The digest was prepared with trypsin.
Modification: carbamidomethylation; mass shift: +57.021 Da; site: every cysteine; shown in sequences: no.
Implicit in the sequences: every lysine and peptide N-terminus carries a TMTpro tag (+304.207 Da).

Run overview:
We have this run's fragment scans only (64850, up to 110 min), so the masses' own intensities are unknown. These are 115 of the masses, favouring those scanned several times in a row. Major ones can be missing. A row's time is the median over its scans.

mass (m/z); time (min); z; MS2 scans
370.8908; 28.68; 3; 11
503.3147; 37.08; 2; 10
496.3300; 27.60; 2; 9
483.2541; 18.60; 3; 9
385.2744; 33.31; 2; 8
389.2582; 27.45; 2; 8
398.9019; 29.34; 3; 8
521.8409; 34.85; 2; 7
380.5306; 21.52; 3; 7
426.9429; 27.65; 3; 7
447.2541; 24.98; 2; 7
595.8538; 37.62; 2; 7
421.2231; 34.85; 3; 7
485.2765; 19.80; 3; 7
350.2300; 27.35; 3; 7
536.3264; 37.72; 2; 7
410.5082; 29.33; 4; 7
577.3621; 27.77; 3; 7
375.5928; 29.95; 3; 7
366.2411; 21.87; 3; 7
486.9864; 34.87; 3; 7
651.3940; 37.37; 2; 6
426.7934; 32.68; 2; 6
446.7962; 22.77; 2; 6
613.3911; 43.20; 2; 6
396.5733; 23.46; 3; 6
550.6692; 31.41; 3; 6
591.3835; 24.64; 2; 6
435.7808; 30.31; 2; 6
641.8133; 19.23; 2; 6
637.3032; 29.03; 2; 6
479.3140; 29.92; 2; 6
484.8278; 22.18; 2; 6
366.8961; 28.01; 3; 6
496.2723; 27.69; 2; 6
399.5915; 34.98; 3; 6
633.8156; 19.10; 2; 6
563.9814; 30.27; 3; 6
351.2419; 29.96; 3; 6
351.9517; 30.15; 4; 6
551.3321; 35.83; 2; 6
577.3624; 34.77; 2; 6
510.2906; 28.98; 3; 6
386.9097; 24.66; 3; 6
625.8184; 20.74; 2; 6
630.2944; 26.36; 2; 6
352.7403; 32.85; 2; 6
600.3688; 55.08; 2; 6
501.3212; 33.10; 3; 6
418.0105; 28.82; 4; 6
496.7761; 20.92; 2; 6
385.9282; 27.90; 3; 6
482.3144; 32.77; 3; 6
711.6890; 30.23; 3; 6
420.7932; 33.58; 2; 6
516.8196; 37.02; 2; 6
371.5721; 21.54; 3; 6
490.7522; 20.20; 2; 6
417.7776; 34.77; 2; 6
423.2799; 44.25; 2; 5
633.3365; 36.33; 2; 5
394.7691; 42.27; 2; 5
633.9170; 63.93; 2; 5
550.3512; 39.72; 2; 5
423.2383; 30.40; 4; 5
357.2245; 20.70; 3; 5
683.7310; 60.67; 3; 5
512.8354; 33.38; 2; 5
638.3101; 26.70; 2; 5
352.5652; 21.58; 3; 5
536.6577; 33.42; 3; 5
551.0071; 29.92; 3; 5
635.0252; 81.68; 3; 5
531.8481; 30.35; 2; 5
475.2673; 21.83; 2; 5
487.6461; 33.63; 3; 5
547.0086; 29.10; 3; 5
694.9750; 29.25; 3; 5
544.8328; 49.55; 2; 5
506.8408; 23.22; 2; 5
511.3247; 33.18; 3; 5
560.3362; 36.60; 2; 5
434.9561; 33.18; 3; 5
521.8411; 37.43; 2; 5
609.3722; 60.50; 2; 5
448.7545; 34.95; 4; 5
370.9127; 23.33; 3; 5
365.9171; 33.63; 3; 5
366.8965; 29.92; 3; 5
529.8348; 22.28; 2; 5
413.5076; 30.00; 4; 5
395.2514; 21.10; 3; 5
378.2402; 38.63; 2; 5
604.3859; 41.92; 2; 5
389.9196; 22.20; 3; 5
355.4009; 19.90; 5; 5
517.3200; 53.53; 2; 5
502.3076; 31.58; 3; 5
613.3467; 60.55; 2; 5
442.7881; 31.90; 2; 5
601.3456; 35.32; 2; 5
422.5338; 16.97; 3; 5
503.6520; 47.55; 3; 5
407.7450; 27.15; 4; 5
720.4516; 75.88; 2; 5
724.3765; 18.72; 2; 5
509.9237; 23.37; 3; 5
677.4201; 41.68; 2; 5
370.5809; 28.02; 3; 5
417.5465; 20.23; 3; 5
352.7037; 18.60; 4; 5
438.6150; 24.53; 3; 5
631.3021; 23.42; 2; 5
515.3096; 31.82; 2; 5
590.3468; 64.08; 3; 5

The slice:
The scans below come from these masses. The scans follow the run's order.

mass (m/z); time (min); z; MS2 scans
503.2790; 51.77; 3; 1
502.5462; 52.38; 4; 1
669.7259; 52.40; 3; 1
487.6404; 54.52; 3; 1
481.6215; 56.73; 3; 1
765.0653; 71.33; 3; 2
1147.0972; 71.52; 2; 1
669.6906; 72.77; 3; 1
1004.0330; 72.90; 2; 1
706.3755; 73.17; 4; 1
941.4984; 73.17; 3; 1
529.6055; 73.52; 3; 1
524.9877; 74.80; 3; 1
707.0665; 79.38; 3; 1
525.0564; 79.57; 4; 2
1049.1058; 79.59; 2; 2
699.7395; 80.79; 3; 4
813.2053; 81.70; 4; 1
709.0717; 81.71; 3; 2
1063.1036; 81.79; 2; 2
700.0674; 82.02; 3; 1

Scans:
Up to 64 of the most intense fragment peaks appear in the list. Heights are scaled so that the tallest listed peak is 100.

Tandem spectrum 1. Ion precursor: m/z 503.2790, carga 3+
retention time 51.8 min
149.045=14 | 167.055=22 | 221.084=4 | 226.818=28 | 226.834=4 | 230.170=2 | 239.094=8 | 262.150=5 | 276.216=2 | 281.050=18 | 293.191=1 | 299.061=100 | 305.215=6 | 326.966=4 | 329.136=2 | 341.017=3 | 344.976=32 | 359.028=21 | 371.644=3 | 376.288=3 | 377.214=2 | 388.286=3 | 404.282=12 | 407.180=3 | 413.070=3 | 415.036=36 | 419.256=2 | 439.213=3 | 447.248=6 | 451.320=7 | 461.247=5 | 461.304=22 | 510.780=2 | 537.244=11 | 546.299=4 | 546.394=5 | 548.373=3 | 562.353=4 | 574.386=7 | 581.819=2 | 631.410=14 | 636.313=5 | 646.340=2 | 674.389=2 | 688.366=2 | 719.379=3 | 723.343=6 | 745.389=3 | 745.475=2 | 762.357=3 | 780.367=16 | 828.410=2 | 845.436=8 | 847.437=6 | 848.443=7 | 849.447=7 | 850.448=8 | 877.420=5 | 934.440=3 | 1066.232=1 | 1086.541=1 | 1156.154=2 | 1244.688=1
Interpreted peaks: tag ion = 305.215, a1 = 376.288, y3 = 377.214, b1 = 404.282, y8++ = 439.213, b2 = 461.304, y4 = 537.244, a3 = 546.394, b3 = 574.386, b4 = 631.410, y5 = 636.313, y6 = 723.343, y7-H2O = 762.357, y7 = 780.367, y8 = 877.420, y9 = 934.440, y11-H2O = 1086.541
Ranking:
1) VGIGPGSVCTTR (99%)

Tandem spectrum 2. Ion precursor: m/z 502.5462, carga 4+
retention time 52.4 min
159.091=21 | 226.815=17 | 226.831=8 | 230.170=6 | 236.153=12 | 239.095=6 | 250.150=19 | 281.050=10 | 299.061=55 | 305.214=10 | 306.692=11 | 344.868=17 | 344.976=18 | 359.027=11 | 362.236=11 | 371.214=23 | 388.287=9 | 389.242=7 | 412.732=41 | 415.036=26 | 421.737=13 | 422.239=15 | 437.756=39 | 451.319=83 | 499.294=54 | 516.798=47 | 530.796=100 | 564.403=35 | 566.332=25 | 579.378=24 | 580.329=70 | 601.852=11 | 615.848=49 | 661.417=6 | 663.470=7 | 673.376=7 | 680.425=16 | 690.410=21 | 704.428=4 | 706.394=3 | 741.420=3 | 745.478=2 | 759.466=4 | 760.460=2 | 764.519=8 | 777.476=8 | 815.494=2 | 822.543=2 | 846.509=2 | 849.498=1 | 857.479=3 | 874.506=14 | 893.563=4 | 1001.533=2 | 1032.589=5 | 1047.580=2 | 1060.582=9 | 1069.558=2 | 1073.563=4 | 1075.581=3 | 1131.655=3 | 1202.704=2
Interpreted peaks: immonium W = 159.091, tag ion = 305.214, y4++ = 389.242, b5++ = 437.756, y1 = 451.319, b6++ = 530.796, y2 = 579.378, b7++ = 580.329, b8++ = 615.848, y3 = 680.425, y4-H2O = 759.466, y4 = 777.476, a5 = 846.509, b5-NH3 = 857.479, b5 = 874.506, a6 = 1032.589, b6 = 1060.582
Ranking:
1) RVEGQWVAPTQK (99%)
Probable second peptide in the scan: GHLETVIK (3+), giving b2 = 499.294, y2 = 564.403, y3 = 663.470, b4 = 741.420, y4 = 764.519, y5 = 893.563

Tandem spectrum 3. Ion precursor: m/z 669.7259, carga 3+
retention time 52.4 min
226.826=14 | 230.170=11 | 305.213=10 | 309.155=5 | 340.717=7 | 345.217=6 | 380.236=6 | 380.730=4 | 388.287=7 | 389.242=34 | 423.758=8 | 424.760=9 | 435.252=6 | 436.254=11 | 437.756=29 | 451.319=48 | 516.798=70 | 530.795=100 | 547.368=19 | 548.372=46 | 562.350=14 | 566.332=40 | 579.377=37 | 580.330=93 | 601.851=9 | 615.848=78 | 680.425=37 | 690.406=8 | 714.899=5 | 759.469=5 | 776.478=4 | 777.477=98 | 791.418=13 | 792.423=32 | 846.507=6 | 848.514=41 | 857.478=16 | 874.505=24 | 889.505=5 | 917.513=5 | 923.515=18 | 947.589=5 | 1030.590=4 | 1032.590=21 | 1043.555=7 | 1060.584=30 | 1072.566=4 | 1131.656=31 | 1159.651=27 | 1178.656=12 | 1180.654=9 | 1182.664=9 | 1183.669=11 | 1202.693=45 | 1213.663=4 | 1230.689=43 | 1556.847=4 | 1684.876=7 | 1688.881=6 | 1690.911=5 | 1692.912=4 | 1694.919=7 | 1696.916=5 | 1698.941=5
The same neutral mass as scan 2, in a different charge state and at about the same time. Shared peaks include that scan's b6++, b7++, b8++, y1, y2, y3, y4 and y4++.
Interpreted peaks: tag ion = 305.213, y3++ = 340.717, b3++ = 345.217, y4-H2O++ = 380.236, y4-NH3++ = 380.730, y4++ = 389.242, y5++ = 424.760, b5++ = 437.756, y1 = 451.319, b6++ = 530.795, y2-NH3 = 562.350, y2 = 579.377, b7++ = 580.330, b8++ = 615.848, y3 = 680.425, b10++ = 714.899, y4-H2O = 759.469, y4 = 777.477, a5 = 846.507, y5 = 848.514, b5-NH3 = 857.478, b5 = 874.505, y6 = 947.589, a6 = 1032.590, b6-NH3 = 1043.555, b6 = 1060.584, a7 = 1131.656, b7 = 1159.651, a8 = 1202.693, b8-NH3 = 1213.663, b8 = 1230.689, b11 = 1556.847
Ranking:
1) RVEGQWVAPTQK (99%)

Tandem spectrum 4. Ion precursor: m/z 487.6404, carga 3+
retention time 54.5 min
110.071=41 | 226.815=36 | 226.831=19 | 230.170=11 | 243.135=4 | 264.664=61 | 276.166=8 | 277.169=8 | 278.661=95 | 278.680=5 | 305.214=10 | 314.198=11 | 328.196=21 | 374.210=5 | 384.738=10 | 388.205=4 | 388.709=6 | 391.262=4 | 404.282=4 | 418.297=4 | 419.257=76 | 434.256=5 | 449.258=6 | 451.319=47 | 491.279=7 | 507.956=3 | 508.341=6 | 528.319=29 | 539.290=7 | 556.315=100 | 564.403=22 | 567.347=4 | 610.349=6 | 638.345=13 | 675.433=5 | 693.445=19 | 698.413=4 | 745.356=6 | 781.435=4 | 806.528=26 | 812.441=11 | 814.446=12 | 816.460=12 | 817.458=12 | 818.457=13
Interpreted peaks: immonium H = 110.071, LE internal = 243.135, b2++ = 278.661, tag ion = 305.214, b3++ = 328.196, b4++ = 384.738, a1 = 391.262, b1 = 419.257, b5++ = 449.258, y1 = 451.319, a2 = 528.319, b2-NH3 = 539.290, b2 = 556.315, y2 = 564.403, y3-H2O = 675.433, y3 = 693.445, y4 = 806.528
Ranking:
1) NHVLELK (99%)

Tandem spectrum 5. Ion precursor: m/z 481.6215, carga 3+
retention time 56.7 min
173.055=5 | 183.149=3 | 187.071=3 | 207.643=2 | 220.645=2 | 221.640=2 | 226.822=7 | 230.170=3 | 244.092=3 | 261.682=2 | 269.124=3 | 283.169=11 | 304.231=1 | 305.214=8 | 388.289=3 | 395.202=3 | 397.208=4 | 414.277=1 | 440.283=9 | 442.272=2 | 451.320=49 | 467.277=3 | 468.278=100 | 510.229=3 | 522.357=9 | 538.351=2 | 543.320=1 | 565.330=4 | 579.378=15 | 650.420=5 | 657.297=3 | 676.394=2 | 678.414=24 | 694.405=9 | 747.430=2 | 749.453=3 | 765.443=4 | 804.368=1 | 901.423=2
Interpreted peaks: DG internal = 173.055, AD internal = 187.071, ADG internal = 244.092, y2++ = 261.682, tag ion = 305.214, PLAD internal = 397.208, a1 = 440.283, y1 = 451.320, b1 = 468.278, y2 = 522.357, b2 = 565.330, y3 = 579.378, a3 = 650.420, y4-H2O = 676.394, b3 = 678.414, y4 = 694.405, y5-H2O = 747.430, b4 = 749.453, y5 = 765.443
Ranking:
1) YPLADGAK (99%)

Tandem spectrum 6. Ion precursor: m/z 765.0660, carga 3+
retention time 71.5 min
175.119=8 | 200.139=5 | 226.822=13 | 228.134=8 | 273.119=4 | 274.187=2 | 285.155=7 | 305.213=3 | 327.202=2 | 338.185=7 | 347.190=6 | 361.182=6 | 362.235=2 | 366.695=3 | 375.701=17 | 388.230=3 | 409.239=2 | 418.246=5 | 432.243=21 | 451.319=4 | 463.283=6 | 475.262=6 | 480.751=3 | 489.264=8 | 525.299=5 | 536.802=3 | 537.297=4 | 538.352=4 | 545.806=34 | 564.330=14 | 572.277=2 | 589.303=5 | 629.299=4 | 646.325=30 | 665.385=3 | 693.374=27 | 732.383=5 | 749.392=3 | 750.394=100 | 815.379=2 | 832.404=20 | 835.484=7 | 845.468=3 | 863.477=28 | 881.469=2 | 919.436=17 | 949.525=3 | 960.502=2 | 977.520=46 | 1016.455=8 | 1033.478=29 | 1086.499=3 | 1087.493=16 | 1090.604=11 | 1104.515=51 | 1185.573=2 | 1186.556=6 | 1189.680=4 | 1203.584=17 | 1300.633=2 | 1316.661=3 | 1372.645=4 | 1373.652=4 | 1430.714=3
Interpreted peaks: y1 = 175.119, IN-CO internal = 200.139, IN internal = 228.134, ANS internal = 273.119, y2 = 274.187, GIN internal = 285.155, tag ion = 305.213, NLV internal = 327.202, b1 = 362.235, y3 = 388.230, b2 = 463.283, y4 = 475.262, b3 = 564.330, y5-NH3 = 572.277, y5 = 589.303, y6-NH3 = 629.299, y6 = 646.325, b4 = 693.374, b5-H2O = 732.383, b5 = 750.394, y7-NH3 = 815.379, y7 = 832.404, a6 = 835.484, b6-H2O = 845.468, b6 = 863.477, y8 = 919.436, a7 = 949.525, b7-NH3 = 960.502, b7 = 977.520, y9-NH3 = 1016.455, y9 = 1033.478, y10-H2O = 1086.499, y10-NH3 = 1087.493, b8 = 1090.604, y10 = 1104.515, y11-H2O = 1185.573, y11-NH3 = 1186.556, b9 = 1189.680, y11 = 1203.584, y12 = 1316.661, y13 = 1430.714
Ranking:
1) GTTEGINLVANSWGNSNVR (99%)

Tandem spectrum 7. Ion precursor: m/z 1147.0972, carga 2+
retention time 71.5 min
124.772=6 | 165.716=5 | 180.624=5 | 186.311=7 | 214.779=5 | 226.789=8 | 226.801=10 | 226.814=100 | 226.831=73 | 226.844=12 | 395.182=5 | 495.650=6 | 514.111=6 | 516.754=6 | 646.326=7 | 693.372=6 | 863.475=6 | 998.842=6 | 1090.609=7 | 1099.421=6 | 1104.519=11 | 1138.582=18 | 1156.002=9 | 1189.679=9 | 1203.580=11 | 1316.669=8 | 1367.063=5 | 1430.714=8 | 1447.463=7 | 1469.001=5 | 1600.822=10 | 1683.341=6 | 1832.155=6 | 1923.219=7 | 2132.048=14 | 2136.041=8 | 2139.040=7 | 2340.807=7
Same neutral mass as scan 6, in a different charge state and at about the same time. The peaks in common include that scan's b6, b8, b9, y6, y10, y11, y12 and y13.
Interpreted peaks: y6 = 646.326, b4 = 693.372, b6 = 863.475, b8 = 1090.609, y10 = 1104.519, precursor-NH3++ = 1138.582, b9 = 1189.679, y11 = 1203.580, y12 = 1316.669, y13 = 1430.714, y15 = 1600.822
Ranking:
1) GTTEGINLVANSWGNSNVR (90%)

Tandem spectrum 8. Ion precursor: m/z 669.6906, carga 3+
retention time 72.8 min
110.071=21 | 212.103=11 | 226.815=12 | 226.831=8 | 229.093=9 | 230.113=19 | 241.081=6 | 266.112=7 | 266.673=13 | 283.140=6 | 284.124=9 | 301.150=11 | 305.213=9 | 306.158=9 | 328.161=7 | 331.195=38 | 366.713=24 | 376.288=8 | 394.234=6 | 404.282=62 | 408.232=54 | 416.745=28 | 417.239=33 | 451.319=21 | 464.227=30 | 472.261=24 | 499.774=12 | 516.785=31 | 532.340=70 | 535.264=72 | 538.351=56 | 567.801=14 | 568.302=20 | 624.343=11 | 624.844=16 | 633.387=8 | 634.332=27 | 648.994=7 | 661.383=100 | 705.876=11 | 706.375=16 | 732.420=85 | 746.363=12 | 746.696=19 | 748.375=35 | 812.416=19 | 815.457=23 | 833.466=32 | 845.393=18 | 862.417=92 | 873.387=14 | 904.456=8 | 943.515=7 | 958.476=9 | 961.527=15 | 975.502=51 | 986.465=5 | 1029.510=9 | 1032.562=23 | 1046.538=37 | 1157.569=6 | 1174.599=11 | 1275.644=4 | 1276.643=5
Interpreted peaks: TQ-H2O internal = 212.103, NN internal = 229.093, TQ internal = 230.113, ATQ-H2O internal = 283.140, ATQ internal = 301.150, tag ion = 305.213, y2 = 306.158, NNV internal = 328.161, a1 = 376.288, b1 = 404.282, y4 = 464.227, b2 = 532.340, y5 = 535.264, a3 = 633.387, y6 = 634.332, b3 = 661.383, b4 = 732.420, y7 = 748.375, b5-H2O = 815.457, b5 = 833.466, y8-NH3 = 845.393, y8 = 862.417, b6-H2O = 943.515, y9-NH3 = 958.476, b6 = 961.527, y9 = 975.502, y10-NH3 = 1029.510, b7 = 1032.562, y10 = 1046.538, y11-NH3 = 1157.569, y11 = 1174.599, y12 = 1275.644, y12 13C = 1276.643
Ranking:
1) VQEATQAINNVAGTMR (99%)

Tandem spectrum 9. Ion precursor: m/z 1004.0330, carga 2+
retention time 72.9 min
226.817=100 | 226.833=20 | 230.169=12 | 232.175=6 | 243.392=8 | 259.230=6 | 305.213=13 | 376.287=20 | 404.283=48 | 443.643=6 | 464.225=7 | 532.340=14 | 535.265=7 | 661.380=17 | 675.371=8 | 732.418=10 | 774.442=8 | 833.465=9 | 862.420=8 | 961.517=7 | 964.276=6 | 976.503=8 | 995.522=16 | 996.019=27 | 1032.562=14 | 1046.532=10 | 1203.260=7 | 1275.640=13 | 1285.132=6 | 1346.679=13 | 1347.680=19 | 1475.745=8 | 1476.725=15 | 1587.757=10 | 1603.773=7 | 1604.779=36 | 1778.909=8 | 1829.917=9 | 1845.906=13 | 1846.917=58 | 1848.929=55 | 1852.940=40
The same neutral mass as scan 8, in a different charge state and at about the same time. Recurring here: scan 8's b5, b6, b7, y4, y5, y8, y10 and y12.
Interpreted peaks: tag ion = 305.213, a1 = 376.287, b1 = 404.283, y4 = 464.225, b2 = 532.340, y5 = 535.265, b3 = 661.380, b4 = 732.418, b5 = 833.465, y8 = 862.420, b6 = 961.517, precursor-NH3++ = 995.522, precursor-NH3++ 13C = 996.019, b7 = 1032.562, y10 = 1046.532, y12 = 1275.640, y13 = 1346.679, y13 13C = 1347.680, y14 = 1475.745, y15 = 1603.773
Ranking:
1) VQEATQAINNVAGTMR (99%)

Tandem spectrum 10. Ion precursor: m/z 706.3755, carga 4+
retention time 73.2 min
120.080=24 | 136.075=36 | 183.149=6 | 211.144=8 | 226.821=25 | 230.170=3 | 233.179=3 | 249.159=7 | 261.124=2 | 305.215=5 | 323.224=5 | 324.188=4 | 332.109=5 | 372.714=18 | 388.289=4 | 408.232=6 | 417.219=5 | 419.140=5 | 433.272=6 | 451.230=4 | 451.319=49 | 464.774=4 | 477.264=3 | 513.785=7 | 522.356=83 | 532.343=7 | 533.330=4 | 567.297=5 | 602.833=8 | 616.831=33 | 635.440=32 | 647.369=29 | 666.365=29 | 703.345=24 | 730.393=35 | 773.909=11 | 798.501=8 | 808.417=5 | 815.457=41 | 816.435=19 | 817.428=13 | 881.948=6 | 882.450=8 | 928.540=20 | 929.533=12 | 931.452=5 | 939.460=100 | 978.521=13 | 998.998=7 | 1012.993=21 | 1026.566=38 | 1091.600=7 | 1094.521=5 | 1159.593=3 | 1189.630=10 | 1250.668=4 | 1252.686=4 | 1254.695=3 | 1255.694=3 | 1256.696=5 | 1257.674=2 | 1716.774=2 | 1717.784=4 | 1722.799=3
Interpreted peaks: immonium F = 120.080, immonium Y = 136.075, tag ion = 305.215, SED internal = 332.109, SSED internal = 419.140, y1 = 451.319, y5-NH3++ = 464.774, y2 = 522.356, b7++ = 567.297, b8++ = 616.831, y3 = 635.440, b9++ = 666.365, b10++ = 730.393, b11++ = 773.909, y4 = 798.501, b12-H2O++ = 808.417, b12++ = 817.428, b13++ = 881.948, b13++ 13C = 882.450, y5-NH3 = 928.540, b14++ = 939.460, b15++ = 1012.993, b16++ = 1094.521, y7 = 1189.630
Ranking:
1) ANQMRPMVVQSSEDFYLAK (99%)

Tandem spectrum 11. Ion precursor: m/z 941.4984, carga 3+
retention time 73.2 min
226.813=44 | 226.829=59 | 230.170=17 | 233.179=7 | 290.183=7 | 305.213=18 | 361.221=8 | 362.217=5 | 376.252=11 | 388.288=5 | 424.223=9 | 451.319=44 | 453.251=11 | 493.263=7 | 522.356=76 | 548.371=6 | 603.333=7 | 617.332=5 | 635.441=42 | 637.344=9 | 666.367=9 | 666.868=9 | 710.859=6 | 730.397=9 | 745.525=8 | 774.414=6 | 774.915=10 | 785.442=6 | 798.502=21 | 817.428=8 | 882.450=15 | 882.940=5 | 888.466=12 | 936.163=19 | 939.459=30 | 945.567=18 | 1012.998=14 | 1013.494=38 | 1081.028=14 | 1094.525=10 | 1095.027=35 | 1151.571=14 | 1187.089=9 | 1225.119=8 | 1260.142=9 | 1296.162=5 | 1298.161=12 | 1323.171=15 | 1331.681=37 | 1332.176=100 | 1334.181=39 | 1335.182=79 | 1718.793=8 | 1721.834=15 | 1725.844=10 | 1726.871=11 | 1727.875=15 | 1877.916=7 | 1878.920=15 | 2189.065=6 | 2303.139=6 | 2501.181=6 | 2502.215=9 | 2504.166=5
The same neutral mass as scan 10, in a different charge state and at about the same time. The peaks in common include that scan's b12++, b14++, b15++, b16++, y1, y2, y3 and y4.
Interpreted peaks: tag ion = 305.213, b1 = 376.252, FYL internal = 424.223, y1 = 451.319, b5++ = 453.251, b6-NH3++ = 493.263, y2 = 522.356, y3 = 635.441, b9++ = 666.367, b9++ 13C = 666.868, b10++ = 730.397, y4 = 798.502, b12++ = 817.428, b5-NH3 = 888.466, b14++ = 939.459, y5 = 945.567, b15++ = 1012.998, b16++ = 1094.525, b14 = 1877.916, b14 13C = 1878.920
Ranking:
1) ANQMRPMVVQSSEDFYLAK (99%)

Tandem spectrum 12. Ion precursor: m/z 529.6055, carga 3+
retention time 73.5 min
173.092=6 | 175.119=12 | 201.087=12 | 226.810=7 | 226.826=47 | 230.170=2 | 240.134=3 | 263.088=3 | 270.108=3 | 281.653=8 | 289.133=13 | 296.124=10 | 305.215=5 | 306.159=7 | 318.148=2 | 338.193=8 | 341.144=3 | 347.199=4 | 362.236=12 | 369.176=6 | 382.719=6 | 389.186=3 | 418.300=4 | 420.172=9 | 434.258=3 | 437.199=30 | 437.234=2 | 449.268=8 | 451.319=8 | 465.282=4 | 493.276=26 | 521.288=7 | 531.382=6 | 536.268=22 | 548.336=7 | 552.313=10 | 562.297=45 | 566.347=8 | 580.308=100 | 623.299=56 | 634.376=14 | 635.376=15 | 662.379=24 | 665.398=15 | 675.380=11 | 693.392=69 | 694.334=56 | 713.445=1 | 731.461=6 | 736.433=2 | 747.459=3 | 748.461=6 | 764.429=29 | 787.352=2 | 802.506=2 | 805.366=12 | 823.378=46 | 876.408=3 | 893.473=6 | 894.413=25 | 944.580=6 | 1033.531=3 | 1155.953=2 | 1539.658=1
Interpreted peaks: AE-CO internal = 173.092, y1 = 175.119, AE internal = 201.087, MM internal = 263.088, y2-NH3 = 289.133, tag ion = 305.215, y2 = 306.159, SVM internal = 318.148, b1 = 362.236, ASVM internal = 389.186, y3-NH3 = 420.172, y3 = 437.199, a2 = 465.282, b2 = 493.276, y4 = 536.268, a3 = 552.313, b3-H2O = 562.297, b3 = 580.308, y5 = 623.299, a4 = 665.398, b4-H2O = 675.380, b4 = 693.392, y6 = 694.334, a5 = 736.433, b5 = 764.429, y7-H2O = 805.366, y7 = 823.378, y8-H2O = 876.408, b6 = 893.473, y8 = 894.413, b8-H2O = 1033.531
Ranking:
1) GMSLAEASVMMR (99%)

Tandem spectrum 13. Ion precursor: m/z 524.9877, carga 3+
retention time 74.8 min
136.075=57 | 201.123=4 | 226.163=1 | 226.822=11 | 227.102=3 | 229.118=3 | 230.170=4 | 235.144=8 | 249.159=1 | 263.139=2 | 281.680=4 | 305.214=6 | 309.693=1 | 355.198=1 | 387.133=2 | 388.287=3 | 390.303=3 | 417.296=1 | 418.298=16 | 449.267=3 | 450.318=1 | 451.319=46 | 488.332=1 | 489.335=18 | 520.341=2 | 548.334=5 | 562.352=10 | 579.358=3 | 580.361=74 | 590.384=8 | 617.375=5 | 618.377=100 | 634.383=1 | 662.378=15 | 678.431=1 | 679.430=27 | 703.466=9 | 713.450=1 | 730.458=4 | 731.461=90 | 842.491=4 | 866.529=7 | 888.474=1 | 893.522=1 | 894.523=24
Interpreted peaks: immonium Y = 136.075, VE-CO internal = 201.123, y1++ = 226.163, VE internal = 229.118, YV-CO internal = 235.144, YV internal = 263.139, y2-H2O++ = 281.680, tag ion = 305.214, a1 = 390.303, b1 = 418.298, y1 = 451.319, b2 = 489.335, y2-H2O = 562.352, y2 = 580.361, a3 = 590.384, b3 = 618.377, y3 = 679.430, a4 = 703.466, b4-H2O = 713.450, b4 = 731.461, y4 = 842.491, a5 = 866.529, b5 = 894.523
Ranking:
1) LAELYVEK (99%)

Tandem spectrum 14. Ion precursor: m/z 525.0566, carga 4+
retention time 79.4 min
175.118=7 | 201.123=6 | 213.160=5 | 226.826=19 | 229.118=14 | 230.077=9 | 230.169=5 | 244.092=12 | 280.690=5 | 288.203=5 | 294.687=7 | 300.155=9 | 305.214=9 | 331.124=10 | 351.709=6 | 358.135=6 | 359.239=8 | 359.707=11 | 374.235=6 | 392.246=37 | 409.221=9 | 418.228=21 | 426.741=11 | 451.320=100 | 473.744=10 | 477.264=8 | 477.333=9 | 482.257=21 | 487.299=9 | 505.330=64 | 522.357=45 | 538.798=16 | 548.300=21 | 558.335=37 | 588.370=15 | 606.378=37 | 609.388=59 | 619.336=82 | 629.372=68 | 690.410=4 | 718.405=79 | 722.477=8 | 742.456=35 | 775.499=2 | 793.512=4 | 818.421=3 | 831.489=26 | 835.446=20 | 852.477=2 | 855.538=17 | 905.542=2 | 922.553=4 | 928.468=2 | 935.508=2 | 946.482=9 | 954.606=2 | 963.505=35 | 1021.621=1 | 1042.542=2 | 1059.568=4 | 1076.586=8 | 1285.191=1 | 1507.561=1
Interpreted peaks: LS internal = 201.123, IV internal = 213.160, VE internal = 229.118, ND internal = 230.077, DQ internal = 244.092, VEA internal = 300.155, tag ion = 305.214, TND internal = 331.124, NDQ internal = 358.135, b1 = 392.246, y1 = 451.320, a2 = 477.333, b2 = 505.330, y2 = 522.357, b3-H2O = 588.370, b3 = 606.378, y3 = 609.388, y4 = 722.477, y5-H2O = 775.499, y5 = 793.512, b5-NH3 = 818.421, b5 = 835.446, y6 = 922.553, a6 = 935.508, b6-NH3 = 946.482, b6 = 963.505, y7 = 1021.621, b7-NH3 = 1059.568, b7 = 1076.586
Ranking:
1) SLTNDQIVEALSAK (99%)
Probable second peptide in the scan: GDAAVLLAAQAIR (3+), giving y1 = 175.118, y2 = 288.203, y3 = 359.239, b2 = 477.264, y4 = 487.299, b3 = 548.300, y5 = 558.335, b4 = 619.336, y6 = 629.372, b5 = 718.405, y7 = 742.456, b6 = 831.489, y8 = 855.538, y9 = 954.606

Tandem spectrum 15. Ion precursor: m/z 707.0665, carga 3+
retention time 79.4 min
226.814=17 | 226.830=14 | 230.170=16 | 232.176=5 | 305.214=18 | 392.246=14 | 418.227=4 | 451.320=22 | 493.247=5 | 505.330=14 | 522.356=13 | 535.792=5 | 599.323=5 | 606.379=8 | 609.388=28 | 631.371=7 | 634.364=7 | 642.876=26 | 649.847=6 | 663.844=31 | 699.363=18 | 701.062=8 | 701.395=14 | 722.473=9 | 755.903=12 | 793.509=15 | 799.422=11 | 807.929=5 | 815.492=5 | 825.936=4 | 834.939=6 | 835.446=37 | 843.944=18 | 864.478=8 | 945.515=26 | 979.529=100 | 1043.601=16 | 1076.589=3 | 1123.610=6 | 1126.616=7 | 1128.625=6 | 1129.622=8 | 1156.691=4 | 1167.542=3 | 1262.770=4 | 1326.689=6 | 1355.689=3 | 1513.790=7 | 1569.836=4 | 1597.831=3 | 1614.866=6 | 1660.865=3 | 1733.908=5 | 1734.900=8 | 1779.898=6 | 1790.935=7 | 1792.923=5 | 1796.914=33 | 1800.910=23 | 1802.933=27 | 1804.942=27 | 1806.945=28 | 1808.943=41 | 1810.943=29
Against scan 14, the neutral mass is about 21.98 Da heavier. The peaks in common include scan 14's b3, b5, b7, y1, y2, y3, y4 and y5. Moved by the same mass: that scan's y7 to 1043.601.
Interpreted peaks: tag ion = 305.214, b1 = 392.246, y1 = 451.320, b2 = 505.330, y2 = 522.356, b3 = 606.379, y3 = 609.388, y9-NH3++ = 634.364, y9++ = 642.876, precursor-H2O+++ = 701.062, precursor-NH3+++ = 701.395, y4 = 722.473, y5 = 793.509, y12-NH3++ = 799.422, y12++ = 807.929, b5 = 835.446, y13++ = 864.478, y7 = 1043.601, b7 = 1076.589, y8 = 1156.691, b9 = 1326.689, a12 = 1569.836, b12 = 1597.831, y12 = 1614.866
Ranking:
1) SLTNDQIVEALSAK and a sodium ion in place of a proton (+21.982 Da), position not fixed by the fragments (90%)

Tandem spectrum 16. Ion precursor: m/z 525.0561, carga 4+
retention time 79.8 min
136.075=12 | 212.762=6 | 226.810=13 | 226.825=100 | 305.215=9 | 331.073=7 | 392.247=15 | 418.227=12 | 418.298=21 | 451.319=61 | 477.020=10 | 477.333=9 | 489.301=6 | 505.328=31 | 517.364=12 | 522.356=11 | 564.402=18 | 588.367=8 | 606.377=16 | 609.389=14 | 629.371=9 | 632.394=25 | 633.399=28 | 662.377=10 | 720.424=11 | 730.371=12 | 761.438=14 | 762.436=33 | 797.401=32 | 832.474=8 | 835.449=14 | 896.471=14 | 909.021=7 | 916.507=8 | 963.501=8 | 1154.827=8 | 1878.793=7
The same precursor as scan 14 and at about the same time. Shared peaks include scan 14's b1, b2, b3, b5, b6, y1, y2 and y3.
Interpreted peaks: tag ion = 305.215, b1 = 392.247, y1 = 451.319, a2 = 477.333, b2 = 505.328, y2 = 522.356, b3-H2O = 588.367, b3 = 606.377, y3 = 609.389, b4 = 720.424, b5 = 835.449, b6 = 963.501
Ranking:
1) SLTNDQIVEALSAK (99%)

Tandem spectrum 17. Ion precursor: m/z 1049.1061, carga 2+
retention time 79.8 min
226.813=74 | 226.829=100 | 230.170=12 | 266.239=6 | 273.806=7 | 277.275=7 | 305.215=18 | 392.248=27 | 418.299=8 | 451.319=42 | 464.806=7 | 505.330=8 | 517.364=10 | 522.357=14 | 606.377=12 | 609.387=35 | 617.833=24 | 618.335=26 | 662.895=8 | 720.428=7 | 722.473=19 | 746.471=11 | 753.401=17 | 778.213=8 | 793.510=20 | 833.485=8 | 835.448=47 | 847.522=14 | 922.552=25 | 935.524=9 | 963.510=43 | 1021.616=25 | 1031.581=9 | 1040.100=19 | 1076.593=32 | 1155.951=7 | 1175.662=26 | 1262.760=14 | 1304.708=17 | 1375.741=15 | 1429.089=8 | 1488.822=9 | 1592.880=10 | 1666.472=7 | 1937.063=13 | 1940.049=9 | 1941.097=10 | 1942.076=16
The same neutral mass as scan 14, in a different charge state and at about the same time. Recurring here: scan 14's b7, y1, y2, y3, y4, y5, y6 and y7.
Interpreted peaks: tag ion = 305.215, b1 = 392.248, y1 = 451.319, b2 = 505.330, y2 = 522.357, b3 = 606.377, y3 = 609.387, b4 = 720.428, y4 = 722.473, y5 = 793.510, b5 = 835.448, y6 = 922.552, b6 = 963.510, y7 = 1021.616, precursor-H2O++ = 1040.100, b7 = 1076.593, b8 = 1175.662, y9 = 1262.760, b9 = 1304.708, b10 = 1375.741, b11 = 1488.822, y12 = 1592.880
Ranking:
1) SLTNDQIVEALSAK (99%)

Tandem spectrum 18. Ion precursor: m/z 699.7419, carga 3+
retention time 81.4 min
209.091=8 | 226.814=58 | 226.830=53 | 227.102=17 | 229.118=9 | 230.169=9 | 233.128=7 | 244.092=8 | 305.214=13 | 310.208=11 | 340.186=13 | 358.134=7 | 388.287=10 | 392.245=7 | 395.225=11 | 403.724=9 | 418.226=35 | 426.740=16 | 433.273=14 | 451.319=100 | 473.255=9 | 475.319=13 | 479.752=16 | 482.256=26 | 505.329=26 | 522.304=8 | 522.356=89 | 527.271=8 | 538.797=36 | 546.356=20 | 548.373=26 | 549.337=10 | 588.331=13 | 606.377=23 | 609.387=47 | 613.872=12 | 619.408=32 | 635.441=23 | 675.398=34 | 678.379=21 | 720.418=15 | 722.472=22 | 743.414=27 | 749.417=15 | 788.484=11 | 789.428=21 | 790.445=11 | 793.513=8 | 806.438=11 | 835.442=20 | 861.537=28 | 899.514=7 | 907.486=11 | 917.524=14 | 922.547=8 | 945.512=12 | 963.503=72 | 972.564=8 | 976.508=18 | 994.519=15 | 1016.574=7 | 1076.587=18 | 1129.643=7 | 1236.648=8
The same neutral mass as scan 17, at another charge, but 2 min later. Recurring here: that scan's b6, b7, y1, y2, y3, y4, y5 and y6.
Interpreted peaks: tag ion = 305.214, NDQ internal = 358.134, b1 = 392.245, y1 = 451.319, b2 = 505.329, y2 = 522.356, b3 = 606.377, y3 = 609.387, b4 = 720.418, y4 = 722.472, y5 = 793.513, b5 = 835.442, y6 = 922.547, b6 = 963.503, b7 = 1076.587
Ranking:
1) SLTNDQIVEALSAK (99%)

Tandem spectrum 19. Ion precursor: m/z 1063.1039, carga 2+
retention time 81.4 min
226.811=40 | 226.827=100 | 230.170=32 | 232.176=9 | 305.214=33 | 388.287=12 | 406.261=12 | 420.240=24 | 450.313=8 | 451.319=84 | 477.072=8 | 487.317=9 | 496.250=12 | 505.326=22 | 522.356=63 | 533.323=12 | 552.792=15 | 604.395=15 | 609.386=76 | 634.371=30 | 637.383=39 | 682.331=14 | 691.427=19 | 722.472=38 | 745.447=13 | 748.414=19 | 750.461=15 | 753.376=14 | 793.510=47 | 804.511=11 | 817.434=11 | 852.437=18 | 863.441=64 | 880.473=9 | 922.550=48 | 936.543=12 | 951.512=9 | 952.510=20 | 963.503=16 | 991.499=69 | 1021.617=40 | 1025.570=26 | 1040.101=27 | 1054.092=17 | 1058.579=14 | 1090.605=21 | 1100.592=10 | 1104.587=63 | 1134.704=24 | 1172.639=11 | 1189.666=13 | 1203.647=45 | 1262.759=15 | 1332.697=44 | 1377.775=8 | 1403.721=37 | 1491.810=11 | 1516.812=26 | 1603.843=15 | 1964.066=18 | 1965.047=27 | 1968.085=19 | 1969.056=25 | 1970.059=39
Relative to scan 18, this peptide measures about 27.99 Da heavier. The peaks in common include that scan's y1, y2, y3, y4, y5 and y6. Shifted by that mass: that scan's b1 to 420.240, b2 to 533.323, b3 to 634.371, b4 to 748.414, b5 to 863.441.
Interpreted peaks: tag ion = 305.214, b1 = 420.240, y1 = 451.319, a2 = 505.326, y2 = 522.356, b2 = 533.323, y3 = 609.386, b3 = 634.371, y4 = 722.472, b4 = 748.414, y5 = 793.510, b5 = 863.441, y6 = 922.550, a6 = 963.503, b6 = 991.499, y7 = 1021.617, precursor-H2O++ = 1054.092, b7 = 1104.587, y8 = 1134.704, b8 = 1203.647, y9 = 1262.759, b9 = 1332.697, y10 = 1377.775, b10 = 1403.721, b11 = 1516.812, b12 = 1603.843
Ranking:
1) S(fo)LTNDQIVEALSAK (85%)

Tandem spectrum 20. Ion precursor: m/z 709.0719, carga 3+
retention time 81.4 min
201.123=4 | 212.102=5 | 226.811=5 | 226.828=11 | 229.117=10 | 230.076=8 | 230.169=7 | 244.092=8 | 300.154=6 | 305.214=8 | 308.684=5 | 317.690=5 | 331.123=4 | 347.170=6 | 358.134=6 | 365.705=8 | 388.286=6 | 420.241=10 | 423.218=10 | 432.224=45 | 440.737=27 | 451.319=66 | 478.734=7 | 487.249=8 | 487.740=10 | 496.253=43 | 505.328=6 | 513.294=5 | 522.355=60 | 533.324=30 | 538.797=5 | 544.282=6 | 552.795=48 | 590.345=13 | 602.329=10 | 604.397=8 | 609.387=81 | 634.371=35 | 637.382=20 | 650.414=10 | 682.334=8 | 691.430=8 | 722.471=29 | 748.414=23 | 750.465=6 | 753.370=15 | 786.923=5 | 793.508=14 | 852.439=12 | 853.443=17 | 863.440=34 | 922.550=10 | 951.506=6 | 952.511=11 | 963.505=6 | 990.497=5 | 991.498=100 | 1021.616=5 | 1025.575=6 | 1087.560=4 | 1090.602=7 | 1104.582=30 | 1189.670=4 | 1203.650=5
The same neutral mass as scan 19, at another charge and at about the same time. The peaks in common include that scan's b8, y1, y2, y3, y4, y5, y6 and y7.
Interpreted peaks: LS internal = 201.123, VE internal = 229.117, ND internal = 230.076, DQ internal = 244.092, VEA internal = 300.154, tag ion = 305.214, TND internal = 331.123, NDQ internal = 358.134, b1 = 420.241, y1 = 451.319, a2 = 505.328, y2 = 522.355, b2 = 533.324, y3 = 609.387, b3 = 634.371, y4 = 722.471, b4 = 748.414, y5 = 793.508, b5 = 863.440, y6 = 922.550, a6 = 963.505, b6 = 991.498, y7 = 1021.616, b7-NH3 = 1087.560, b7 = 1104.582, b8 = 1203.650
Ranking:
1) S(fo)LTNDQIVEALSAK (90%)

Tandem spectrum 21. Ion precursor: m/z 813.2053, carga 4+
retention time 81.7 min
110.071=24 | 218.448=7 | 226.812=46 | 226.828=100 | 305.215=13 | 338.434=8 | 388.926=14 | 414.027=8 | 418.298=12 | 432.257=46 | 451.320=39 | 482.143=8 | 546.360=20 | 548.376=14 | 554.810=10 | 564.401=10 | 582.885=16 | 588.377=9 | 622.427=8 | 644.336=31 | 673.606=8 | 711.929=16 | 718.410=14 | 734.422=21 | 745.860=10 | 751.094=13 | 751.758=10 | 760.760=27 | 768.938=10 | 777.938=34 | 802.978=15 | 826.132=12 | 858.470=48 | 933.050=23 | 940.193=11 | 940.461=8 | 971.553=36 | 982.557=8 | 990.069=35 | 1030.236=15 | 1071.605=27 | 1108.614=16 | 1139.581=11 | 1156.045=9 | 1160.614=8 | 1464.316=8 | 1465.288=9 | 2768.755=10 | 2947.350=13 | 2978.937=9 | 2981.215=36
Interpreted peaks: immonium H = 110.071, tag ion = 305.215, y4 = 432.257, y10++ = 554.810, b6++ = 582.885, y6 = 644.336, b8++ = 711.929, b10-H2O++ = 802.978, y8 = 858.470, b12++ = 933.050, b20+++ = 940.193, y9 = 971.553, b13++ = 990.069, b14++ = 1071.605, y10 = 1108.614
Ranking:
1) SVGIAKEEISLENYHLTLPDGSLR (90%)

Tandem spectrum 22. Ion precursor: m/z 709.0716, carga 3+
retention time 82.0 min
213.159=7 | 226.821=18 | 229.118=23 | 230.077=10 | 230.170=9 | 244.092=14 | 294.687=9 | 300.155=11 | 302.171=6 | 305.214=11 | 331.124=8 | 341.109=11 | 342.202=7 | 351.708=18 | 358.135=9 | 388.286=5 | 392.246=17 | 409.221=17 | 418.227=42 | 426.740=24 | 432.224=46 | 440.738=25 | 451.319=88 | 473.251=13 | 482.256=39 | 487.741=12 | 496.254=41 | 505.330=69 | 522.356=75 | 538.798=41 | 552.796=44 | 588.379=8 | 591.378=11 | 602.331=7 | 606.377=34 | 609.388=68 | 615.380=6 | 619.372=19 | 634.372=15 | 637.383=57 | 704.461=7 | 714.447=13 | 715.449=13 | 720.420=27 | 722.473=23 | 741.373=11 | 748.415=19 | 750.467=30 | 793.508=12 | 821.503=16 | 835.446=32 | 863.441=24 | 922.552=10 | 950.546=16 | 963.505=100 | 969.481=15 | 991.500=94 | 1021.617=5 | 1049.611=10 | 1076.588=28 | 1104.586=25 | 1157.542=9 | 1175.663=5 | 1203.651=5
Same neutral mass as scan 19, in a different charge state. A modification may sit on another residue here, which would move the fragments between the two sites. Shared peaks include that scan's b8, y1, y2, y3, y4, y5, y6 and y7.
Interpreted peaks: VEA internal = 300.155, tag ion = 305.214, IVE internal = 342.202, NDQ internal = 358.135, b1 = 392.246, y1 = 451.319, b2 = 505.330, y2 = 522.356, y3-H2O = 591.378, a3 = 606.377, y3 = 609.388, b3 = 634.372, y4-H2O = 704.461, a4 = 720.420, y4 = 722.473, b4 = 748.415, y5 = 793.508, a5 = 835.446, b5 = 863.441, y6 = 922.552, a6 = 963.505, b6 = 991.500, y7 = 1021.617, a7 = 1076.588, b7 = 1104.586, a8 = 1175.663, b8 = 1203.651
Ranking:
1) SLT(fo)NDQIVEALSAK (80%)

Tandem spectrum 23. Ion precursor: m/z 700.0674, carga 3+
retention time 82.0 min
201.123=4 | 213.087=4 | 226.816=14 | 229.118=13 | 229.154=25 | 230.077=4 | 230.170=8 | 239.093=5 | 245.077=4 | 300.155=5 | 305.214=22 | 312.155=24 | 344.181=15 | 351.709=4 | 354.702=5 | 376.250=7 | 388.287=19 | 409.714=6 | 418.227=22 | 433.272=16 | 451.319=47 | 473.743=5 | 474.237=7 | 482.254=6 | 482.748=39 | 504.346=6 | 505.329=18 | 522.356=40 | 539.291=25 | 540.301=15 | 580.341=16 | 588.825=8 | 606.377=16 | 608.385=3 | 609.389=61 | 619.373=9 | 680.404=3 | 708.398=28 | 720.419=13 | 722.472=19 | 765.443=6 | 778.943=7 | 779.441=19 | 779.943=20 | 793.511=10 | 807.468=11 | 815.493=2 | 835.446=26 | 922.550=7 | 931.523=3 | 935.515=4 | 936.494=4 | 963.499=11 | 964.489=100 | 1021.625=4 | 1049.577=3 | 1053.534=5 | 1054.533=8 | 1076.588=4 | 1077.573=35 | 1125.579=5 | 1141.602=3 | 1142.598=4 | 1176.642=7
Against scan 18, this peptide measures about 0.98 Da heavier. The peaks in common include scan 18's b4, b5, y1, y2, y3, y4, y5 and y6. Moved by the same mass: scan 18's b6 to 964.489, b7 to 1077.573.
Interpreted peaks: LS internal = 201.123, VE internal = 229.118, ND internal = 230.077, DQ(deam) internal = 245.077, VEA internal = 300.155, tag ion = 305.214, y1 = 451.319, y2-H2O = 504.346, b2 = 505.329, y2 = 522.356, b3 = 606.377, y3 = 609.389, b4 = 720.419, y4 = 722.472, y5 = 793.511, b5 = 835.446, y6 = 922.550, a6 = 936.494, b6 = 964.489, y7 = 1021.625, a7 = 1049.577, b7 = 1077.573, b8 = 1176.642
Ranking:
1) SLTNDQ(deam)IVEALSAK (99%)

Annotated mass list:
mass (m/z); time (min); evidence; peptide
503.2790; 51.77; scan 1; VGIGPGSVCTTR
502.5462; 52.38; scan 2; RVEGQWVAPTQK
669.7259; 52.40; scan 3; RVEGQWVAPTQK
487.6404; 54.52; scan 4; NHVLELK
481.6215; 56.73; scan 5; YPLADGAK
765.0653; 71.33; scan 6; GTTEGINLVANSWGNSNVR
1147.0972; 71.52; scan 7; GTTEGINLVANSWGNSNVR
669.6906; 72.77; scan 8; VQEATQAINNVAGTMR
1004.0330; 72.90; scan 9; VQEATQAINNVAGTMR
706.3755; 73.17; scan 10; ANQMRPMVVQSSEDFYLAK
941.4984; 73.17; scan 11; ANQMRPMVVQSSEDFYLAK
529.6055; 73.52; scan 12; GMSLAEASVMMR
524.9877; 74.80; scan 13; LAELYVEK
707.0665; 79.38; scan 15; SLTNDQIVEALSAK + a sodium ion in place of a proton (+21.982 Da) (site open)
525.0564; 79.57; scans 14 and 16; SLTNDQIVEALSAK
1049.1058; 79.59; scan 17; SLTNDQIVEALSAK
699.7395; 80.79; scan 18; SLTNDQIVEALSAK
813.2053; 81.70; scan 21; SVGIAKEEISLENYHLTLPDGSLR
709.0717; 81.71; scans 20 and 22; S(fo)LTNDQIVEALSAK
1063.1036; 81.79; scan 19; S(fo)LTNDQIVEALSAK
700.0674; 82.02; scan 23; SLTNDQ(deam)IVEALSAK